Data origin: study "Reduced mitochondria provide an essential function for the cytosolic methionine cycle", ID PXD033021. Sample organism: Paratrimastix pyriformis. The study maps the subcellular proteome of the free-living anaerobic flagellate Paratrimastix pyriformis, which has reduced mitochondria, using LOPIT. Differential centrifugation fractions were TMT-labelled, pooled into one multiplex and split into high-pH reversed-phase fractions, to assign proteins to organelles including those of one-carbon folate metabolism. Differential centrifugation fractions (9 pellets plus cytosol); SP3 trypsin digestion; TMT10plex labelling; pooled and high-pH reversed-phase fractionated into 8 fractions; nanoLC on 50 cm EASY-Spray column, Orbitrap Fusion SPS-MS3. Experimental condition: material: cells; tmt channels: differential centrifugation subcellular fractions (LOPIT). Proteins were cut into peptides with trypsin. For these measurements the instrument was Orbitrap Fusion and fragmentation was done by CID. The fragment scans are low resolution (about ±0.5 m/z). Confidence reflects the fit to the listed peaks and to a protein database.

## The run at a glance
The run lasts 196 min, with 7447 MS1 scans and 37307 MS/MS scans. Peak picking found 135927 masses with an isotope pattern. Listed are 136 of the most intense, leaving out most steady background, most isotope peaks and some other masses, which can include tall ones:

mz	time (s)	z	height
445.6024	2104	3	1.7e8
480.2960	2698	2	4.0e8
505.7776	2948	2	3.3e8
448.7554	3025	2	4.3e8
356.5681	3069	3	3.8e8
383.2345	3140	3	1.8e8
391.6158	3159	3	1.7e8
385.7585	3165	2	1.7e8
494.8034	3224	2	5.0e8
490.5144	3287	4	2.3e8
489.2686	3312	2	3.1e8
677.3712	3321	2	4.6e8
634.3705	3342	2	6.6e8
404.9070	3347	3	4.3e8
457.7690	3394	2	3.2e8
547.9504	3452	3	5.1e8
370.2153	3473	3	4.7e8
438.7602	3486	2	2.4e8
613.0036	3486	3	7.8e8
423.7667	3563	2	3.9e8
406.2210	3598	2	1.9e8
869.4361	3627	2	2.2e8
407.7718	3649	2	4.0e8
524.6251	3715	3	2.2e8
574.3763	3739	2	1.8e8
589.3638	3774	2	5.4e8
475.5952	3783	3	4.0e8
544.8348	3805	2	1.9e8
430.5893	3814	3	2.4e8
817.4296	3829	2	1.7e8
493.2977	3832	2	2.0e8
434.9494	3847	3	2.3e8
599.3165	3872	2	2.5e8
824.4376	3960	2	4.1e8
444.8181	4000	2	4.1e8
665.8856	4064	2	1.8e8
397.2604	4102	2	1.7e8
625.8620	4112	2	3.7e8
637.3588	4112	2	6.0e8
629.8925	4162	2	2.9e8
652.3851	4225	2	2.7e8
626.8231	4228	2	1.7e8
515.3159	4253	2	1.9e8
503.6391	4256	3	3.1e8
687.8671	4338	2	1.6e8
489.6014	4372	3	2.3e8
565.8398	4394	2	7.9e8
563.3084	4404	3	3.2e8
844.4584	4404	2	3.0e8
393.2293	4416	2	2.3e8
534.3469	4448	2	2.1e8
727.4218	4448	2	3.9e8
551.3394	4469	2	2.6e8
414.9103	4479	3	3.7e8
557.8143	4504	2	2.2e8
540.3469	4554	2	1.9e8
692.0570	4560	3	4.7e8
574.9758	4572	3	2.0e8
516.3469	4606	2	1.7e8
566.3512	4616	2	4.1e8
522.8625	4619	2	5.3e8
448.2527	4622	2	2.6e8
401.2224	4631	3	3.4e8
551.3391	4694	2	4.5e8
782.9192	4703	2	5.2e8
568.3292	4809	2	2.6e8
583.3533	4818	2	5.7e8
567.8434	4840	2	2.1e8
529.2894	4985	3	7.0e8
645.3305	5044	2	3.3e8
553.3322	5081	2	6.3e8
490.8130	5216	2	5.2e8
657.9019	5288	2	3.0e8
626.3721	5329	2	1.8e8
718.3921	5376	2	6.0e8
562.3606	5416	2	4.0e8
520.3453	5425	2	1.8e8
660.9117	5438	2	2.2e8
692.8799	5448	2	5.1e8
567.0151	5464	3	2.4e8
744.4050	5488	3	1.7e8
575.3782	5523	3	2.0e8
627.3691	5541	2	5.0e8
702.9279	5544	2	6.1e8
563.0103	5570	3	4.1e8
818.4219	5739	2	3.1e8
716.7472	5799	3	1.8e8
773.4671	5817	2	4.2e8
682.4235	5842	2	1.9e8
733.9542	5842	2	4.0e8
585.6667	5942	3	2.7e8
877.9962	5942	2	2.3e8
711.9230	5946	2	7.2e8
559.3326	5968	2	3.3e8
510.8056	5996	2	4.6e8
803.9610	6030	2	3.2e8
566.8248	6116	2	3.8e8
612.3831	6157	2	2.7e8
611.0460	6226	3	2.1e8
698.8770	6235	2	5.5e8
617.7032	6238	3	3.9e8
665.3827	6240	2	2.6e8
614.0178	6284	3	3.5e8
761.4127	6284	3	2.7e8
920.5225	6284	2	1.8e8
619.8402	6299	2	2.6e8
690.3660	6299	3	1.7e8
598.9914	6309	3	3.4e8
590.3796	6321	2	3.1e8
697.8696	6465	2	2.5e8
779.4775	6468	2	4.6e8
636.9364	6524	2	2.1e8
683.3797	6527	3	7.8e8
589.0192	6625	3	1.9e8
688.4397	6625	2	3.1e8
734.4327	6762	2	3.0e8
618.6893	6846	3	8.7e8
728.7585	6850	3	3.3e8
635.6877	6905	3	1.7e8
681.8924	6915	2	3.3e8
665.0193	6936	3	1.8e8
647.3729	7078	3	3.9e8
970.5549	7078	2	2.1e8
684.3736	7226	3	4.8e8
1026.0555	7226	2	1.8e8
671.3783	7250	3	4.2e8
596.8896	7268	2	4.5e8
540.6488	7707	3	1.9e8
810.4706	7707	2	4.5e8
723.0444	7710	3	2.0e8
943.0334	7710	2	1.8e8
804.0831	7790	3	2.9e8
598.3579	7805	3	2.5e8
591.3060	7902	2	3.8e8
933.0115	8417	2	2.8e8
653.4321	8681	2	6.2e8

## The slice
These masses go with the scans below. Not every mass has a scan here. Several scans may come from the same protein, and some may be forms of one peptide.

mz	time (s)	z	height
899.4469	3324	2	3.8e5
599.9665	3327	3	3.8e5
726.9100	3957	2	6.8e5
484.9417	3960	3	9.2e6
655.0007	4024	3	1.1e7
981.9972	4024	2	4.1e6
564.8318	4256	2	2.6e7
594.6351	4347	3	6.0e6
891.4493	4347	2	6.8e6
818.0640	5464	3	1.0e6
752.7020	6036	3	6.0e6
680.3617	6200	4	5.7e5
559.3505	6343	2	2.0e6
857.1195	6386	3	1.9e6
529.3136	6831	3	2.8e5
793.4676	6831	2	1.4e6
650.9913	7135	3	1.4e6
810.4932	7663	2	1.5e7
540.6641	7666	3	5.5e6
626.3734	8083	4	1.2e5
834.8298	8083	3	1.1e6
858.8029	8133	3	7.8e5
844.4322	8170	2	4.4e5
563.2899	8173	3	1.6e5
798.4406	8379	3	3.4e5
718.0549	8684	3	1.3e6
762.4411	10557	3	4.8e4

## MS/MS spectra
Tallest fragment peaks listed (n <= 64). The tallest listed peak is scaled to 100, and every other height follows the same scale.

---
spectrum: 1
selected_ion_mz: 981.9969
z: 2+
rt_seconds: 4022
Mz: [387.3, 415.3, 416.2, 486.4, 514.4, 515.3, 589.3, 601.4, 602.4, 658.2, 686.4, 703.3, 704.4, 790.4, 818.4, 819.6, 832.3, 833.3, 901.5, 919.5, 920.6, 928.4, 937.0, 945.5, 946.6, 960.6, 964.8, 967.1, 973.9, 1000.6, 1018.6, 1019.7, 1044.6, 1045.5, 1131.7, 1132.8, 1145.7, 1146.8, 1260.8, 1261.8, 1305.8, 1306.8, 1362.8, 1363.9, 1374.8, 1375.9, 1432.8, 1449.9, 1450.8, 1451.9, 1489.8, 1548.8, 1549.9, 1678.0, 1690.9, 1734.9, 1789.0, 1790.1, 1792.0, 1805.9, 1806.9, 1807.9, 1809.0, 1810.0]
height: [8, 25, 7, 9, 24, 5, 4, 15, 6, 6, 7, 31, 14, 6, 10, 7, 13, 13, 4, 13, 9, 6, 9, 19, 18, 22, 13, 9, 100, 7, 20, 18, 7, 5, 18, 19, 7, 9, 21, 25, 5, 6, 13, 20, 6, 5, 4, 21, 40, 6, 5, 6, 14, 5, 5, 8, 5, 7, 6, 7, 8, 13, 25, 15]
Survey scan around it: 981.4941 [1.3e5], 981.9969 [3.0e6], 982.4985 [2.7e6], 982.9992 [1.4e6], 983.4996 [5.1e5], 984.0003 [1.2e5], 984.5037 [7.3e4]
Suggested sequence: [TMT6plex]-GQVSGC[Carbamidomethyl]TVLENNSNVR
Reliability: secure, 99%
Fragment annotation: [(589.3, "y5"), (703.3, "y6"), (832.3, "y7"), (945.5, "y8"), (1044.6, "y9"), (1145.7, "y10"), (1305.8, "y11"), (1362.8, "y12"), (1449.9, "y13"), (1548.8, "y14"), (415.3, "b2"), (514.4, "b3"), (601.4, "b4"), (818.4, "b6"), (919.5, "b7"), (1018.6, "b8"), (1131.7, "b9"), (1260.8, "b10"), (1374.8, "b11"), (1789.0, "b15"), (686.4, "y6-NH3"), (928.4, "y8-NH3"), (1432.8, "y13-NH3"), (901.5, "b7-H2O"), (1000.6, "b8-H2O"), (387.3, "a2"), (486.4, "a3"), (790.4, "a6"), (973.9, "precursor-NH3++"), (416.2, "b2 M+1"), (515.3, "b3 M+1"), (602.4, "b4 M+1"), (704.4, "y6 M+1"), (819.6, "b6 M+1"), (920.6, "b7 M+1"), (1045.5, "y9 M+1"), (1375.9, "b11 M+1")]

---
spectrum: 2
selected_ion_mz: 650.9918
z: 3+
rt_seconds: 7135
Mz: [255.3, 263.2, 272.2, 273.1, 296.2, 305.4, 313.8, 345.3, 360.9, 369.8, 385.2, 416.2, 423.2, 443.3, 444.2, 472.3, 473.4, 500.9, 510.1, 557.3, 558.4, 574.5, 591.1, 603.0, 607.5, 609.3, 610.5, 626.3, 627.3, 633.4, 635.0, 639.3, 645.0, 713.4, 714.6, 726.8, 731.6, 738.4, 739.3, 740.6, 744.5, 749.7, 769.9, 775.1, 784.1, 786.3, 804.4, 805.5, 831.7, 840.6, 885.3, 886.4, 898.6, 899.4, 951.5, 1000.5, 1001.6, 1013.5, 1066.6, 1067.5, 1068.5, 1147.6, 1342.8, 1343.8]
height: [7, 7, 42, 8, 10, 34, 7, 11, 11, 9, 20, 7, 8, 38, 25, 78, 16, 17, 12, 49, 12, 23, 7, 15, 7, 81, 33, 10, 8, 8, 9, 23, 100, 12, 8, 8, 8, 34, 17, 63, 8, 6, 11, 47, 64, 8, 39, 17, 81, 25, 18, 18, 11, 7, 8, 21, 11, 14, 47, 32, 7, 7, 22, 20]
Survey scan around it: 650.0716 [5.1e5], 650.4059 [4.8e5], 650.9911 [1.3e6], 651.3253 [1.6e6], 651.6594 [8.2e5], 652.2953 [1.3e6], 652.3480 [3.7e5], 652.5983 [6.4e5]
Suggested sequence: [TMT6plex]-DVLSC[Carbamidomethyl]FDFEHSIPR
Reliability: secure, 99%
Fragment annotation: [(272.2, "y2"), (385.2, "y3"), (472.3, "y4"), (609.3, "y5"), (305.4, "y5++"), (738.4, "y6"), (369.8, "y6++"), (885.3, "y7"), (443.3, "y7++"), (1000.5, "y8"), (500.9, "y8++"), (1147.6, "y9"), (574.5, "y9++"), (345.3, "b1"), (557.3, "b3"), (804.4, "b5"), (951.5, "b6"), (1066.6, "b7"), (607.5, "b8++"), (740.6, "b10++"), (784.1, "b11++"), (840.6, "b12++"), (255.3, "y2-NH3"), (626.3, "b4-H2O"), (775.1, "b11-H2O++"), (416.2, "a2"), (296.2, "y7+++ or y5-H2O++"), (645.0, "precursor-H2O+++"), (473.4, "y4 M+1"), (558.4, "b3 M+1"), (610.5, "y5 M+1"), (739.3, "y6 M+1"), (805.5, "b5 M+1"), (1001.6, "y8 M+1"), (1067.5, "b7 M+1")]

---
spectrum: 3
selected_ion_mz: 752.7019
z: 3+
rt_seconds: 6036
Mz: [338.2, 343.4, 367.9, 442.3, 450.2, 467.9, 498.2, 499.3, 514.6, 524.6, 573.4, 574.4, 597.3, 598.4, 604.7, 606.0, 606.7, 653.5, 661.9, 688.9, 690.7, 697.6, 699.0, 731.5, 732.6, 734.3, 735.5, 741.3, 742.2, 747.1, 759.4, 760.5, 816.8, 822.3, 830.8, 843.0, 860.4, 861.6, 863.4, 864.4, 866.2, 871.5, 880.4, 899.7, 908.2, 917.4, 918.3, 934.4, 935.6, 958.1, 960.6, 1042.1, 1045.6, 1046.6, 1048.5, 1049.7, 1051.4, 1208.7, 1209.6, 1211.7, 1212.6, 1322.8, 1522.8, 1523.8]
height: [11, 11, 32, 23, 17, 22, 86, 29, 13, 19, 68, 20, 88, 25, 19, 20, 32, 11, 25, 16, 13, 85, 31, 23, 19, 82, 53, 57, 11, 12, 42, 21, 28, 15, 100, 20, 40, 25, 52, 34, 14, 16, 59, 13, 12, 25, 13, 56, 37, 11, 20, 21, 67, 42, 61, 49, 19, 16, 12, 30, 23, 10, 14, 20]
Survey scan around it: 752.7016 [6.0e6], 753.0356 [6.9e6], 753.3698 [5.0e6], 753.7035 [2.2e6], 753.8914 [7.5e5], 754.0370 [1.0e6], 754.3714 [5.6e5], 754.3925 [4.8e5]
Suggested sequence: [TMT6plex]-LVMWTGQYNAEHVC[Carbamidomethyl]YR
Reliability: secure, 99%
Fragment annotation: [(338.2, "y2"), (498.2, "y3"), (597.3, "y4"), (734.3, "y5"), (367.9, "y5++"), (863.4, "y6"), (934.4, "y7"), (467.9, "y7++"), (1048.5, "y8"), (524.6, "y8++"), (1211.7, "y9"), (606.7, "y9++"), (699.0, "y11++"), (908.2, "y14++"), (343.4, "b1"), (442.3, "b2"), (573.4, "b3"), (759.4, "b4"), (860.4, "b5"), (1045.6, "b7"), (1208.7, "b8"), (604.7, "b8++"), (1322.8, "b9"), (697.6, "b10++"), (1522.8, "b11"), (830.8, "b12++"), (880.4, "b13++"), (731.5, "a4"), (917.4, "b6 or y7-NH3"), (747.1, "precursor-H2O+++"), (499.3, "y3 M+1"), (574.4, "b3 M+1"), (598.4, "y4 M+1"), (760.5, "b4 M+1"), (861.6, "b5 M+1"), (864.4, "y6 M+1"), (935.6, "y7 M+1"), (1046.6, "b7 M+1"), (1049.7, "y8 M+1"), (1209.6, "b8 M+1"), (1212.6, "y9 M+1")]

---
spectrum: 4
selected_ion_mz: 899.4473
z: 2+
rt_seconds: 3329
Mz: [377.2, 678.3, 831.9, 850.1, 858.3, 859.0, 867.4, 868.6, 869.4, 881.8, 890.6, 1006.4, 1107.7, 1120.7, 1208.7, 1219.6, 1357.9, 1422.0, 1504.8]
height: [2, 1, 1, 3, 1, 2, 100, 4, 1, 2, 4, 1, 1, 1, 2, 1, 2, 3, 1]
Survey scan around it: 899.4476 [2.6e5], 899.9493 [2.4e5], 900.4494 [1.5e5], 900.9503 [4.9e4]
Suggested sequence: [TMT6plex]-M[Oxidation]NVTTAQEVSDTTR
Reliability: probable, 90%
Fragment annotation: [(1208.7, "y11"), (1120.7, "b8"), (1504.8, "b12-H2O"), (890.6, "precursor-H2O++")]

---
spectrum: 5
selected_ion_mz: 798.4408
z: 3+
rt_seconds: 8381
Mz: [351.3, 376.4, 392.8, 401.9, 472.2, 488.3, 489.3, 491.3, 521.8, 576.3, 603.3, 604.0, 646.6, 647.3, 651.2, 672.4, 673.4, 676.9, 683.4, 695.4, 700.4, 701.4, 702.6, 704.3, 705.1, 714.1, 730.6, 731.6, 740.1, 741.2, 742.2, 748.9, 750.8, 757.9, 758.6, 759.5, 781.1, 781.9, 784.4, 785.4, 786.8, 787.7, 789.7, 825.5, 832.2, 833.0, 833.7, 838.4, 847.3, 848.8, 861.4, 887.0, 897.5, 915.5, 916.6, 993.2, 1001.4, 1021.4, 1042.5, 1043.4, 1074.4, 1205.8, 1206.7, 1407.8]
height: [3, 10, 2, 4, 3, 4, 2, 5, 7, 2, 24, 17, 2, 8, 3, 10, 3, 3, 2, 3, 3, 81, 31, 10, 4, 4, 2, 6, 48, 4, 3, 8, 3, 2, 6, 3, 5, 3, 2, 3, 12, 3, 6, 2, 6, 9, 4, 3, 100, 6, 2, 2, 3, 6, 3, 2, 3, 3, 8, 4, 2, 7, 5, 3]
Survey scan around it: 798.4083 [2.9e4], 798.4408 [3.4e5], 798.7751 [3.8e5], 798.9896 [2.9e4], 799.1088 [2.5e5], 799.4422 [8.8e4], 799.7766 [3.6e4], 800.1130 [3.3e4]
Suggested sequence: [TMT6plex]-EITVC[Carbamidomethyl]PLYSDALTPLDK[TMT6plex]
Reliability: secure, 99%
Fragment annotation: [(376.4, "y1"), (491.3, "y2"), (701.4, "y4"), (915.5, "y6"), (861.4, "y13++"), (672.4, "b4"), (1042.5, "b7"), (1205.8, "b8"), (603.3, "b8++"), (1407.8, "b10"), (704.3, "b10++"), (740.1, "b11++"), (847.3, "b13++"), (683.4, "y4-H2O"), (673.4, "b4 M+1"), (702.6, "y4 M+1"), (916.6, "y6 M+1"), (1043.4, "b7 M+1"), (1206.7, "b8 M+1")]

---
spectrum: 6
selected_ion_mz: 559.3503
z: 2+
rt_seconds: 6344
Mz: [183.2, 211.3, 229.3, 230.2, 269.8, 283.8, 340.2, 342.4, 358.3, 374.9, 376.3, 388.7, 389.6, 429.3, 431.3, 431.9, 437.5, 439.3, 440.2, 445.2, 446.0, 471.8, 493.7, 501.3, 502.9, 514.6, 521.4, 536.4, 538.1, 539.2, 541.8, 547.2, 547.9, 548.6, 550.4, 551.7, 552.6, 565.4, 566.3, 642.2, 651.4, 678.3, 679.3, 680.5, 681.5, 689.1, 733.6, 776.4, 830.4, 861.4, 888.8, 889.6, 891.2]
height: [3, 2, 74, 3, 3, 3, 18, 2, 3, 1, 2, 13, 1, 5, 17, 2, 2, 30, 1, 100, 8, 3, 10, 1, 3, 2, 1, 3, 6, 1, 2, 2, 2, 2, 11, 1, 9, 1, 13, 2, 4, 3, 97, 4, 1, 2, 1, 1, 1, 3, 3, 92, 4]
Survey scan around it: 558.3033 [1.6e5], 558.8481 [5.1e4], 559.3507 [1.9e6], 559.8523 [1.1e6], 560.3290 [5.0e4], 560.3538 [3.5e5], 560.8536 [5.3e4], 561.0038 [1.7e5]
Suggested sequence: [TMT6plex]-QAHLPLPL
Reliability: secure, 99%
Fragment annotation: [(229.3, "y2"), (342.4, "y3"), (439.3, "y4"), (552.6, "y5"), (358.3, "b1"), (429.3, "b2"), (566.3, "b3"), (679.3, "b4"), (340.2, "b4++"), (388.7, "b5++"), (889.6, "b6"), (445.2, "b6++"), (493.7, "b7++"), (211.3, "y2-H2O"), (651.4, "a4"), (550.4, "precursor-H2O++"), (440.2, "y4 M+1"), (680.5, "b4 M+1")]

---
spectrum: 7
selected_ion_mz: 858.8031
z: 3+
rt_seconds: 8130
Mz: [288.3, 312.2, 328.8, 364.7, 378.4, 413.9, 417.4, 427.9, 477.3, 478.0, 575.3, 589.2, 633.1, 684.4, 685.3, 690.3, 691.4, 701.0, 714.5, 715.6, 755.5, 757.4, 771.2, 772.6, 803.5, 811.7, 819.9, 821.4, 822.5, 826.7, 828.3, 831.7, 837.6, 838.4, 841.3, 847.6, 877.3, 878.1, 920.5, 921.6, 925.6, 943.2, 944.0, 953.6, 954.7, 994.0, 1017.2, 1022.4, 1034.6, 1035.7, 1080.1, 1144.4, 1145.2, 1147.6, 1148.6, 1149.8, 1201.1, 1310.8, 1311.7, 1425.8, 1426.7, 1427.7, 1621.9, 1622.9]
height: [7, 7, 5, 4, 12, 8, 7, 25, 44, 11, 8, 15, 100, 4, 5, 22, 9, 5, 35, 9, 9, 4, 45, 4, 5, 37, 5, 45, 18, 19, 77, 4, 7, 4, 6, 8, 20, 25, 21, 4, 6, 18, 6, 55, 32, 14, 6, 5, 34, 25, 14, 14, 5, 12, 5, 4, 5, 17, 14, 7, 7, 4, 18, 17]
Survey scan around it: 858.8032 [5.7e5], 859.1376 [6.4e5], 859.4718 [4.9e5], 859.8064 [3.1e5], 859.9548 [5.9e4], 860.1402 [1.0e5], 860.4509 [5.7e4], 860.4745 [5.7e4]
Suggested sequence: [TMT6plex]-RGLQAVVPVDYLNVMTGDELR
Reliability: secure, 99%
Fragment annotation: [(288.3, "y2"), (417.4, "y3"), (589.2, "y5"), (690.3, "y6"), (821.4, "y7"), (920.5, "y8"), (1034.6, "y9"), (1147.6, "y10"), (1310.8, "y11"), (1425.8, "y12"), (1621.9, "y14"), (811.7, "y14++"), (684.4, "b4"), (755.5, "b5"), (378.4, "b5++"), (427.9, "b6++"), (953.6, "b7"), (477.3, "b7++"), (1149.8, "b9"), (575.3, "b9++"), (633.1, "b10++"), (714.5, "b11++"), (771.2, "b12++"), (828.3, "b13++"), (877.3, "b14++"), (943.2, "b15++"), (994.0, "b16++"), (1080.1, "b18++"), (1144.4, "b19++"), (803.5, "y7-H2O"), (837.6, "b6-NH3"), (826.7, "a6"), (691.4, "y6 M+1"), (822.5, "y7 M+1"), (921.6, "y8 M+1"), (954.7, "b7 M+1"), (1035.7, "y9 M+1"), (1148.6, "y10 M+1"), (1311.7, "y11 M+1"), (1426.7, "y12 M+1"), (1622.9, "y14 M+1")]

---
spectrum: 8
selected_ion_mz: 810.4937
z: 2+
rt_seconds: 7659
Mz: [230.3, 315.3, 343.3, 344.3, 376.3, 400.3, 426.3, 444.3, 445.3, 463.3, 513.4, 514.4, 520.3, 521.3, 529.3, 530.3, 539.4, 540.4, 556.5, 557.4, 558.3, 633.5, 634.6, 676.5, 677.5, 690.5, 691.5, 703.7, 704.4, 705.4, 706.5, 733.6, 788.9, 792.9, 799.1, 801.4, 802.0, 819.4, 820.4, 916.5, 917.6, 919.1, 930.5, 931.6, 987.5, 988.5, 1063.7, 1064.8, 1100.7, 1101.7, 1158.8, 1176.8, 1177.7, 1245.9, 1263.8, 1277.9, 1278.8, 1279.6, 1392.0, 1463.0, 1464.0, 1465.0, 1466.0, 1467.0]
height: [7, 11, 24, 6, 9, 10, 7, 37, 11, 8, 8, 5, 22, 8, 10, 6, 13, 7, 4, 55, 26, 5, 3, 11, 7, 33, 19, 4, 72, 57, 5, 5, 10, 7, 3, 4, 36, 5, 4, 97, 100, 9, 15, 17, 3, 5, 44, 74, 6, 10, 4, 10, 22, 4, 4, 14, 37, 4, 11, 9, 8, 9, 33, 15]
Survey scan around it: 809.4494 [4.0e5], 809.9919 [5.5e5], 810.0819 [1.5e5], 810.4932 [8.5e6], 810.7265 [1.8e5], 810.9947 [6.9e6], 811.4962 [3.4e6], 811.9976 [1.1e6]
Suggested sequence: [TMT6plex]-LTIFPEGLGSK[TMT6plex]
Reliability: secure, 99%
Fragment annotation: [(376.3, "y1"), (463.3, "y2"), (520.3, "y3"), (633.5, "y4"), (690.5, "y5"), (819.4, "y6"), (916.5, "y7"), (1063.7, "y8"), (1176.8, "y9"), (1277.9, "y10"), (343.3, "b1"), (444.3, "b2"), (557.4, "b3"), (704.4, "b4"), (930.5, "b6"), (987.5, "b7"), (1100.7, "b8"), (1158.8, "y9-H2O"), (426.3, "b2-H2O"), (539.4, "b3-H2O"), (315.3, "a1"), (529.3, "a3"), (676.5, "a4"), (445.3, "b2 M+1"), (521.3, "y3 M+1"), (558.3, "b3 M+1"), (691.5, "y5 M+1")]

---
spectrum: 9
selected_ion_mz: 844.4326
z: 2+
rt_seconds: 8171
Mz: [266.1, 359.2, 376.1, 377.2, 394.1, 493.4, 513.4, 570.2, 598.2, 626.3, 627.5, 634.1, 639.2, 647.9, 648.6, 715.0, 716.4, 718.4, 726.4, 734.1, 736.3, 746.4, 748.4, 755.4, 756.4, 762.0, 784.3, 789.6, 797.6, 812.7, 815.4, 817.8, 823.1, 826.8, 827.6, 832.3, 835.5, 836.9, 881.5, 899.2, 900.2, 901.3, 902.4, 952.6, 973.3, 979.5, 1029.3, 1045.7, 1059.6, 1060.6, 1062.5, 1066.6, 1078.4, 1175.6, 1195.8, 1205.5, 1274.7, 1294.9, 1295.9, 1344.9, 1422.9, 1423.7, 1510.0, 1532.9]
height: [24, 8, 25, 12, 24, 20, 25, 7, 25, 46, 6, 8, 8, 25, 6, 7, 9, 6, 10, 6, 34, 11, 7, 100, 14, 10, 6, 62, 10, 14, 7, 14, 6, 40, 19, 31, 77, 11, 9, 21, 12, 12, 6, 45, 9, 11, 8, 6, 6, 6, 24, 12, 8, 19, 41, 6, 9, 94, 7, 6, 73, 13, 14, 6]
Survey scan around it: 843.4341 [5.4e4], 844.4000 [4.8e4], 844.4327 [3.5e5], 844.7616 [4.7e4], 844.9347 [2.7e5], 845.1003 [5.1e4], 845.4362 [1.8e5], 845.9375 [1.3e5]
Suggested sequence: [TMT6plex]-ALVLYYNEVQSC[Carbamidomethyl]
Reliability: secure, 99%
Fragment annotation: [(266.1, "y2"), (394.1, "y3"), (493.4, "y4"), (736.3, "y6"), (899.2, "y7"), (1062.5, "y8"), (1175.6, "y9"), (1274.7, "y10"), (513.4, "b3"), (626.3, "b4"), (789.6, "b5"), (952.6, "b6"), (1066.6, "b7"), (1195.8, "b8"), (1294.9, "b9"), (1422.9, "b10"), (1510.0, "b11"), (376.1, "y3-H2O"), (718.4, "y6-H2O"), (881.5, "y7-H2O"), (835.5, "precursor-H2O++"), (900.2, "y7 M+1"), (1295.9, "b9 M+1"), (1423.7, "b10 M+1")]

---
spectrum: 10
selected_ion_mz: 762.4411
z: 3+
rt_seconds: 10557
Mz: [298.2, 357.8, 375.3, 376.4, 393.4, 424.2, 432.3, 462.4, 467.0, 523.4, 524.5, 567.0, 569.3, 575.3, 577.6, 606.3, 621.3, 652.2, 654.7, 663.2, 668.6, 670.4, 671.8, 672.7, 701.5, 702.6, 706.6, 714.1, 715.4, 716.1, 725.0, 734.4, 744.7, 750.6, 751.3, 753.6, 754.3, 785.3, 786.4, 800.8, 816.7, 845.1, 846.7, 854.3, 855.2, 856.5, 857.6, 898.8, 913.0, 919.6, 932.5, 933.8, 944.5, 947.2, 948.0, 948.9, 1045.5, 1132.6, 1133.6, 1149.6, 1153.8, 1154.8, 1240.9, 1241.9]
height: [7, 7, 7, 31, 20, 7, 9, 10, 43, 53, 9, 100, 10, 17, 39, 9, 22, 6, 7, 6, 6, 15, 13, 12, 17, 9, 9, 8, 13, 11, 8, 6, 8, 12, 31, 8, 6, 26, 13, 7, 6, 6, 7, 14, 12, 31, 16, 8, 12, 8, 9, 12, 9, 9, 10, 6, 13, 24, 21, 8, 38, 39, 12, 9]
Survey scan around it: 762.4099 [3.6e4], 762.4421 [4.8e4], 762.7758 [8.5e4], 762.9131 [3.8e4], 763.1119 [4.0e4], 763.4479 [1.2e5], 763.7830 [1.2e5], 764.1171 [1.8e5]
Suggested sequence: [TMT6plex]-GDGLAAAFLSPLSPLALSSLR
Reliability: secure, 99%
Fragment annotation: [(375.3, "y3"), (575.3, "y5"), (856.5, "y8"), (1153.8, "y11"), (577.6, "y11++"), (621.3, "y12++"), (751.3, "y14++"), (785.3, "b7"), (393.4, "b7++"), (932.5, "b8"), (1045.5, "b9"), (523.4, "b9++"), (1132.6, "b10"), (567.0, "b10++"), (671.8, "b12++"), (715.4, "b13++"), (913.0, "b17++"), (668.6, "y13-H2O++"), (606.3, "b11-H2O++"), (706.6, "b13-H2O++"), (947.2, "b18-H2O++"), (1133.6, "b10 M+1")]

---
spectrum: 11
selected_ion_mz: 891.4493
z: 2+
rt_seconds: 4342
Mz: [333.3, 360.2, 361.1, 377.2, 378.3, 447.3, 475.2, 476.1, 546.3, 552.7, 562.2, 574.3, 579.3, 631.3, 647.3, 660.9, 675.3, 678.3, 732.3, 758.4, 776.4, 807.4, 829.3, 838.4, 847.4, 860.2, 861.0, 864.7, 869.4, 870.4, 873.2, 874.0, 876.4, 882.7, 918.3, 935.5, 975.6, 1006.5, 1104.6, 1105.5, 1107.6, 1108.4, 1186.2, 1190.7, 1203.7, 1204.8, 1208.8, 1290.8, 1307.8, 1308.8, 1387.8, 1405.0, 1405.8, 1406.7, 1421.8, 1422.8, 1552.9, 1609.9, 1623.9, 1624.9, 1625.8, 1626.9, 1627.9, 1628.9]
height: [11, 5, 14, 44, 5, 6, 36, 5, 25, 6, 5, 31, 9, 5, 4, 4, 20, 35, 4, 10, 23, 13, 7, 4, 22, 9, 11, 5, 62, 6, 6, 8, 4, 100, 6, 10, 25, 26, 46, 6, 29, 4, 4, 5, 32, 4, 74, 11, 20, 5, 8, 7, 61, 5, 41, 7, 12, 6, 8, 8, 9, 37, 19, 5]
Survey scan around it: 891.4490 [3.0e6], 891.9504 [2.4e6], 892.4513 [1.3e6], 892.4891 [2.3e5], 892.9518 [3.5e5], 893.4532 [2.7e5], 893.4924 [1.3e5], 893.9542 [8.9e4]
Suggested sequence: [TMT6plex]-MNVTTAQEVSDTTR
Reliability: secure, 99%
Fragment annotation: [(377.2, "y3"), (579.3, "y5"), (678.3, "y6"), (807.4, "y7"), (935.5, "y8"), (1006.5, "y9"), (1107.6, "y10"), (1208.8, "y11"), (1307.8, "y12"), (1421.8, "y13"), (361.1, "b1"), (475.2, "b2"), (574.3, "b3"), (675.3, "b4"), (776.4, "b5"), (847.4, "b6"), (975.6, "b7"), (1104.6, "b8"), (1203.7, "b9"), (1290.8, "b10"), (1405.8, "b11"), (360.2, "y3-NH3"), (562.2, "y5-NH3"), (918.3, "y8-NH3"), (1190.7, "y11-H2O"), (758.4, "b5-H2O"), (829.3, "b6-H2O"), (1387.8, "b11-H2O"), (333.3, "a1"), (447.3, "a2"), (546.3, "a3"), (647.3, "a4"), (882.7, "precursor-H2O++"), (378.3, "y3 M+1"), (476.1, "b2 M+1"), (1105.5, "b8 M+1"), (1108.4, "y10 M+1"), (1204.8, "b9 M+1"), (1308.8, "y12 M+1"), (1406.7, "b11 M+1"), (1422.8, "y13 M+1")]

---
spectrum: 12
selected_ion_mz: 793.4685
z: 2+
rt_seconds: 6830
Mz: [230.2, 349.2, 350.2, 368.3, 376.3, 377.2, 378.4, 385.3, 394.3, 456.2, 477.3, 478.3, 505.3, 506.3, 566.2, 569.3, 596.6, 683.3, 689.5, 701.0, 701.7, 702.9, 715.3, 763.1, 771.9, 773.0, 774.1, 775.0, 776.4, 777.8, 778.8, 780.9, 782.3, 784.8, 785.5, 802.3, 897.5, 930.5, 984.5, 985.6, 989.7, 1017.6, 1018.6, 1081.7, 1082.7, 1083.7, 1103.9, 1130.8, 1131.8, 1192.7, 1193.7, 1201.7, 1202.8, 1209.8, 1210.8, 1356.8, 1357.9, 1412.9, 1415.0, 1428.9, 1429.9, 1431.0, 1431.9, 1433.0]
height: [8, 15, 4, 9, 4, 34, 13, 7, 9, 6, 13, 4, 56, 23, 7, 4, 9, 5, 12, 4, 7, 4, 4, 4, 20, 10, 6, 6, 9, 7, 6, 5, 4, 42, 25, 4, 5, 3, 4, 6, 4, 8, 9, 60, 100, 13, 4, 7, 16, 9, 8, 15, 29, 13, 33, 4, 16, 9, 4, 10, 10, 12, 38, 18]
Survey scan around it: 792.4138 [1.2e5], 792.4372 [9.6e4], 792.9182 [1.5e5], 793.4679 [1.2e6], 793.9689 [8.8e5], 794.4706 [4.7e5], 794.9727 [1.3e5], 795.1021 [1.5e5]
Suggested sequence: [TMT6plex]-FQPSITNIAPIR
Reliability: secure, 99%
Fragment annotation: [(385.3, "y3"), (456.2, "y4"), (569.3, "y5"), (683.3, "y6"), (897.5, "y8"), (984.5, "y9"), (1081.7, "y10"), (1209.8, "y11"), (377.2, "b1"), (505.3, "b2"), (689.5, "b4"), (1017.6, "b7"), (1130.8, "b8"), (1201.7, "b9"), (368.3, "y3-NH3"), (1192.7, "y11-NH3"), (785.5, "b5-NH3"), (349.2, "a1"), (477.3, "a2"), (784.8, "precursor-H2O++"), (506.3, "b2 M+1"), (1193.7, "y11-NH3 M+1")]

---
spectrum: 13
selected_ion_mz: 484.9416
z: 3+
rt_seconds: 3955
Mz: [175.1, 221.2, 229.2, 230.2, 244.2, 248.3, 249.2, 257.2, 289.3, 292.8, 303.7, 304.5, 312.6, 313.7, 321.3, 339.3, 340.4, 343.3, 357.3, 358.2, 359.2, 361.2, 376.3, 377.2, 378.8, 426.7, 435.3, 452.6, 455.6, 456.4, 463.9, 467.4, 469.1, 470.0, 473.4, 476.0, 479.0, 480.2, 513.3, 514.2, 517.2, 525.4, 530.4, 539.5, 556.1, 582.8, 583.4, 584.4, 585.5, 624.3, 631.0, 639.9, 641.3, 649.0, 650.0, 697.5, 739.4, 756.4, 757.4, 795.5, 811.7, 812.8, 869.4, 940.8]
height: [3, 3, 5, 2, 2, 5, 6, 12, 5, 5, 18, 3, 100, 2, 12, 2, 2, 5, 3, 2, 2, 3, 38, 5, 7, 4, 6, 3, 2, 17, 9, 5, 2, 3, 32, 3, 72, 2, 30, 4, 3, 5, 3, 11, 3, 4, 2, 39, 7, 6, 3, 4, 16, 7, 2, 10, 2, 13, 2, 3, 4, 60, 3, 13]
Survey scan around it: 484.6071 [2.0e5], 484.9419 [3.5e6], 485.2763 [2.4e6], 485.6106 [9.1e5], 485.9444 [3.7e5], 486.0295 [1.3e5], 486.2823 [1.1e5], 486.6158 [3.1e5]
Suggested sequence: [TMT6plex]-LLQLDQHSNR
Reliability: secure, 99%
Fragment annotation: [(175.1, "y1"), (289.3, "y2"), (376.3, "y3"), (513.3, "y4"), (257.2, "y4++"), (641.3, "y5"), (321.3, "y5++"), (756.4, "y6"), (378.8, "y6++"), (869.4, "y7"), (435.3, "y7++"), (343.3, "b1"), (456.4, "b2"), (584.4, "b3"), (697.5, "b4"), (940.8, "b6"), (539.5, "b7++"), (639.9, "b9++"), (359.2, "y3-NH3"), (479.0, "precursor-H2O+++"), (377.2, "y3 M+1"), (514.2, "y4 M+1"), (585.5, "b3 M+1"), (757.4, "y6 M+1")]

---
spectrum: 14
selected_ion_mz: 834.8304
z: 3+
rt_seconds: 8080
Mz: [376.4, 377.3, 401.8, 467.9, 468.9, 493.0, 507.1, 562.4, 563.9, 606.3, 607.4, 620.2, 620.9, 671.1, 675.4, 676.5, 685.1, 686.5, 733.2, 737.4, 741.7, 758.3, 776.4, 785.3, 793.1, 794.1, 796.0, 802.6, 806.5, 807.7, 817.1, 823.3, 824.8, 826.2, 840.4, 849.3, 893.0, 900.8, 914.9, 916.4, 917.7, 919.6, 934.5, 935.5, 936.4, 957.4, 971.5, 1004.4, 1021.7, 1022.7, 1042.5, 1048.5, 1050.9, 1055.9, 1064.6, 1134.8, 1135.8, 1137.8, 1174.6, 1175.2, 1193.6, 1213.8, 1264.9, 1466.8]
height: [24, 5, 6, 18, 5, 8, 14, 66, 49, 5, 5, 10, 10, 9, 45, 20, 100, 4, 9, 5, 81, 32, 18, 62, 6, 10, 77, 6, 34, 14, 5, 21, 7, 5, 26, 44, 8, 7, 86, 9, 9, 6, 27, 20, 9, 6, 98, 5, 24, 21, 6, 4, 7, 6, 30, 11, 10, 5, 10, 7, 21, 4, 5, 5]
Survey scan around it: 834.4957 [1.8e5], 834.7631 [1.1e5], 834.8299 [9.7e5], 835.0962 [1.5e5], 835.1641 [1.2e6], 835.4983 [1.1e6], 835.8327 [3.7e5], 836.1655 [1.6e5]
Suggested sequence: [TMT6plex]-TK[TMT6plex]NPLNLELSQMLWK[TMT6plex]
Reliability: secure, 99%
Fragment annotation: [(376.4, "y1"), (562.4, "y2"), (675.4, "y3"), (806.5, "y4"), (934.5, "y5"), (467.9, "y5++"), (1021.7, "y6"), (1134.8, "y7"), (401.8, "b3++"), (507.1, "b5++"), (563.9, "b6++"), (620.2, "b7++"), (685.1, "b8++"), (741.7, "b9++"), (785.3, "b10++"), (849.3, "b11++"), (914.9, "b12++"), (971.5, "b13++"), (377.3, "y1 M+1"), (676.5, "y3 M+1"), (807.7, "y4 M+1"), (935.5, "y5 M+1")]

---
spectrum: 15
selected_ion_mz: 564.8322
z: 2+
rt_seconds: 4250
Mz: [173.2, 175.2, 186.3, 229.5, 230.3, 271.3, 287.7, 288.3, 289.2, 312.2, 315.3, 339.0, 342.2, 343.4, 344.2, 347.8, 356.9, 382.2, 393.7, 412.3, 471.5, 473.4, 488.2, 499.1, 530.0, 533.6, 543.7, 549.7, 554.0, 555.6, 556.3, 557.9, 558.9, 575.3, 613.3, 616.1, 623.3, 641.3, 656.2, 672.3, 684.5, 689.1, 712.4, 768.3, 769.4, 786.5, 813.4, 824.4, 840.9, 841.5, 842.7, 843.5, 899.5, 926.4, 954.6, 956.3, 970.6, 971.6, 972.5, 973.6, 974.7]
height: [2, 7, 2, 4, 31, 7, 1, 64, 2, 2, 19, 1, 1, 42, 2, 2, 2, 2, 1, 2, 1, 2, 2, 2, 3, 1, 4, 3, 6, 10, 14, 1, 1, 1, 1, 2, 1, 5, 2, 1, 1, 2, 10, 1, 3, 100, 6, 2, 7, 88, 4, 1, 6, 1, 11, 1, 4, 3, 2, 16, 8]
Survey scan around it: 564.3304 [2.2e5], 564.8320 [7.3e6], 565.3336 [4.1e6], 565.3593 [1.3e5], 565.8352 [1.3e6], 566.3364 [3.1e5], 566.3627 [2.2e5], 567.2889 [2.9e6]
Suggested sequence: [TMT6plex]-LPNSAELR
Reliability: secure, 99%
Fragment annotation: [(175.2, "y1"), (288.3, "y2"), (786.5, "y7"), (343.4, "b1"), (641.3, "b4"), (712.4, "b5"), (841.5, "b6"), (954.6, "b7"), (271.3, "y2-NH3"), (769.4, "y7-NH3"), (824.4, "b6-NH3"), (315.3, "a1"), (813.4, "a6"), (555.6, "precursor-H2O++"), (842.7, "b6 M+1")]

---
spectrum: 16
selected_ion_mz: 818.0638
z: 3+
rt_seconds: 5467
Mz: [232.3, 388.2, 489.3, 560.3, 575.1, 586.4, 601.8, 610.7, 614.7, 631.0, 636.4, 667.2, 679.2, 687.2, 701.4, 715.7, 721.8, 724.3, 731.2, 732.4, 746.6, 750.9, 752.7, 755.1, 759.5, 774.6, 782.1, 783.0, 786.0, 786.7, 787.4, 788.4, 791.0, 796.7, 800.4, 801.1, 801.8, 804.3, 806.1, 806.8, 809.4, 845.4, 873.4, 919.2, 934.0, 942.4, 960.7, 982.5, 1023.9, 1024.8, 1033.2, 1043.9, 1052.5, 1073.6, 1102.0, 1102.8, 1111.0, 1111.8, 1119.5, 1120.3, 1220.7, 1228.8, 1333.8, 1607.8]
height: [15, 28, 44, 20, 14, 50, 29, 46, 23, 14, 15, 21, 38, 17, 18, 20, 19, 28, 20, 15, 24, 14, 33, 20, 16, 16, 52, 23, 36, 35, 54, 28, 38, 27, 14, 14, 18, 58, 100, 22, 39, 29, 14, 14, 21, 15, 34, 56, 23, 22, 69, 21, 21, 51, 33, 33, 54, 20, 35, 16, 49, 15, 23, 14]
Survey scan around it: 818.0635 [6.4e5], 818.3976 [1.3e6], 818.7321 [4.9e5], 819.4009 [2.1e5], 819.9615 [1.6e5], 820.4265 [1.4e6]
Suggested sequence: [TMT6plex]-TALADGDSIM[Oxidation]INC[Carbamidomethyl]GGNQTGVGR
Reliability: secure, 99%
Fragment annotation: [(232.3, "y2"), (388.2, "y4"), (489.3, "y5"), (788.4, "y8"), (845.4, "y9"), (1119.5, "y11"), (560.3, "y11++"), (934.0, "y18++"), (586.4, "b4"), (701.4, "b5"), (873.4, "b7"), (1073.6, "b9"), (1220.7, "b10"), (1333.8, "b11"), (667.2, "b11++"), (724.3, "b12++"), (1607.8, "b13"), (804.3, "b13++"), (982.5, "b17++"), (1033.2, "b18++"), (1111.0, "b20++"), (1102.0, "b20-H2O++"), (960.7, "y19-H2O++ or b8"), (1052.5, "b19-H2O++ or y21-H2O++"), (1120.3, "y11 M+1")]

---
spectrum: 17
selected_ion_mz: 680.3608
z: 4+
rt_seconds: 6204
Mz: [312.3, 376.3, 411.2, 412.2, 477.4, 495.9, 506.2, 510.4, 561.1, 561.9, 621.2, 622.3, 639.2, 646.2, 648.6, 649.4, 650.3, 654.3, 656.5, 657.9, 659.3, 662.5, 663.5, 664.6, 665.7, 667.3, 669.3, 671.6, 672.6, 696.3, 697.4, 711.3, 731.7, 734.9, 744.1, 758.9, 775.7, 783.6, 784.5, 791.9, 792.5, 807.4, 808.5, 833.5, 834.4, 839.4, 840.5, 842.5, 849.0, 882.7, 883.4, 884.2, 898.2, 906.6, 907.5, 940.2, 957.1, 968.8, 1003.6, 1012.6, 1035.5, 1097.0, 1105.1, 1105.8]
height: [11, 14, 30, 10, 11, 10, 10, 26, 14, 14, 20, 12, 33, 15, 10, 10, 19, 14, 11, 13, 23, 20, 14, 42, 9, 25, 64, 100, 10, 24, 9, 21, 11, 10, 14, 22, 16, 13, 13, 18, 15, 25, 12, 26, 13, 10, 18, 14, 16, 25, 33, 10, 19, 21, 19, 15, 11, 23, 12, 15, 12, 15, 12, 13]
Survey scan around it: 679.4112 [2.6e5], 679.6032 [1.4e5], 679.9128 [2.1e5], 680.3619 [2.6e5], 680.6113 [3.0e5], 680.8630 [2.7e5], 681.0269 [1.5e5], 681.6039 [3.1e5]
Suggested sequence: [TMT6plex]-YDLWVETPHPVVVNGSGEVVHR
Reliability: secure, 99%
Fragment annotation: [(312.3, "y2"), (411.2, "y3"), (510.4, "y4"), (639.2, "y5"), (696.3, "y6"), (840.5, "y8"), (791.9, "y15++"), (842.5, "y16++"), (807.4, "b4"), (1035.5, "b6"), (883.4, "b13++"), (940.2, "b14++"), (1105.1, "b18++"), (833.5, "b12++ or y16-H2O++"), (412.2, "y3 M+1"), (697.4, "y6 M+1"), (808.5, "b4 M+1")]

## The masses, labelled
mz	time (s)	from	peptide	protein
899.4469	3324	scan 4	[TMT6plex]-M[Oxidation]NVTTAQEVSDTTR	HECT E3 ubiquitin ligase (A0ABQ8U8Q8)
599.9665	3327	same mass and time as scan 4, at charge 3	[TMT6plex]-M[Oxidation]NVTTAQEVSDTTR	HECT E3 ubiquitin ligase (A0ABQ8U8Q8)
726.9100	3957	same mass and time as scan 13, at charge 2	[TMT6plex]-LLQLDQHSNR	HECT E3 ubiquitin ligase (A0ABQ8U8Q8)
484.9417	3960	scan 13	[TMT6plex]-LLQLDQHSNR	HECT E3 ubiquitin ligase (A0ABQ8U8Q8)
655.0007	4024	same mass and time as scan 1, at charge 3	[TMT6plex]-GQVSGC[Carbamidomethyl]TVLENNSNVR	HECT E3 ubiquitin ligase (A0ABQ8U8Q8)
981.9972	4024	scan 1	[TMT6plex]-GQVSGC[Carbamidomethyl]TVLENNSNVR	HECT E3 ubiquitin ligase (A0ABQ8U8Q8)
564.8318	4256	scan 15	[TMT6plex]-LPNSAELR	HECT E3 ubiquitin ligase (A0ABQ8U8Q8)
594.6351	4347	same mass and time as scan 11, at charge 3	[TMT6plex]-MNVTTAQEVSDTTR	HECT E3 ubiquitin ligase (A0ABQ8U8Q8)
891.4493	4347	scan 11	[TMT6plex]-MNVTTAQEVSDTTR	HECT E3 ubiquitin ligase (A0ABQ8U8Q8)
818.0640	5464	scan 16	[TMT6plex]-TALADGDSIM[Oxidation]INC[Carbamidomethyl]GGNQTGVGR	HECT E3 ubiquitin ligase (A0ABQ8U8Q8)
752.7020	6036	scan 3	[TMT6plex]-LVMWTGQYNAEHVC[Carbamidomethyl]YR	HECT E3 ubiquitin ligase (A0ABQ8U8Q8)
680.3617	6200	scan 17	[TMT6plex]-YDLWVETPHPVVVNGSGEVVHR	HECT E3 ubiquitin ligase (A0ABQ8U8Q8)
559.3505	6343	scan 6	[TMT6plex]-QAHLPLPL	HECT E3 ubiquitin ligase (A0ABQ8U8Q8)
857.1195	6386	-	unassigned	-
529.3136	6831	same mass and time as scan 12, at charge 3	[TMT6plex]-FQPSITNIAPIR	HECT E3 ubiquitin ligase (A0ABQ8U8Q8)
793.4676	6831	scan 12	[TMT6plex]-FQPSITNIAPIR	HECT E3 ubiquitin ligase (A0ABQ8U8Q8)
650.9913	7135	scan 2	[TMT6plex]-DVLSC[Carbamidomethyl]FDFEHSIPR	HECT E3 ubiquitin ligase (A0ABQ8U8Q8)
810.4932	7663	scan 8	[TMT6plex]-LTIFPEGLGSK[TMT6plex]	HECT E3 ubiquitin ligase (A0ABQ8U8Q8)
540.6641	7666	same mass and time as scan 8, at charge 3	[TMT6plex]-LTIFPEGLGSK[TMT6plex]	HECT E3 ubiquitin ligase (A0ABQ8U8Q8)
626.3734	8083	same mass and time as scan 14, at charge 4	[TMT6plex]-TK[TMT6plex]NPLNLELSQMLWK[TMT6plex]	HECT E3 ubiquitin ligase (A0ABQ8U8Q8)
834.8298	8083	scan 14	[TMT6plex]-TK[TMT6plex]NPLNLELSQMLWK[TMT6plex]	HECT E3 ubiquitin ligase (A0ABQ8U8Q8)
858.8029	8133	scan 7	[TMT6plex]-RGLQAVVPVDYLNVMTGDELR	HECT E3 ubiquitin ligase (A0ABQ8U8Q8)
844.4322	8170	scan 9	[TMT6plex]-ALVLYYNEVQSC[Carbamidomethyl]	HECT E3 ubiquitin ligase (A0ABQ8U8Q8)
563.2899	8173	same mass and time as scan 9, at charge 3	[TMT6plex]-ALVLYYNEVQSC[Carbamidomethyl]	HECT E3 ubiquitin ligase (A0ABQ8U8Q8)
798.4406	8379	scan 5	[TMT6plex]-EITVC[Carbamidomethyl]PLYSDALTPLDK[TMT6plex]	HECT E3 ubiquitin ligase (A0ABQ8U8Q8)
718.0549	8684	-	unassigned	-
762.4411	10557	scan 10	[TMT6plex]-GDGLAAAFLSPLSPLALSSLR	HECT E3 ubiquitin ligase (A0ABQ8U8Q8)

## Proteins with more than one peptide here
- Scans 1, 2, 3, 4, 5, 6, 7, 8, 9, 10, 11, 12, 13, 14, 15, 16 and 17: 16 peptides of HECT E3 ubiquitin ligase (PAPYR_11101, A0ABQ8U8Q8). These scans cover residues 2279-2290, 2471-2500, 2524-2534, 2581-2601, 2732-2748, 2767-2774, 2784-2805, 2831-2868, 2895-2906, 3042-3055, 3141-3150, 3299-3313, 3431-3451 and 3509-3516 of its 3582 residues.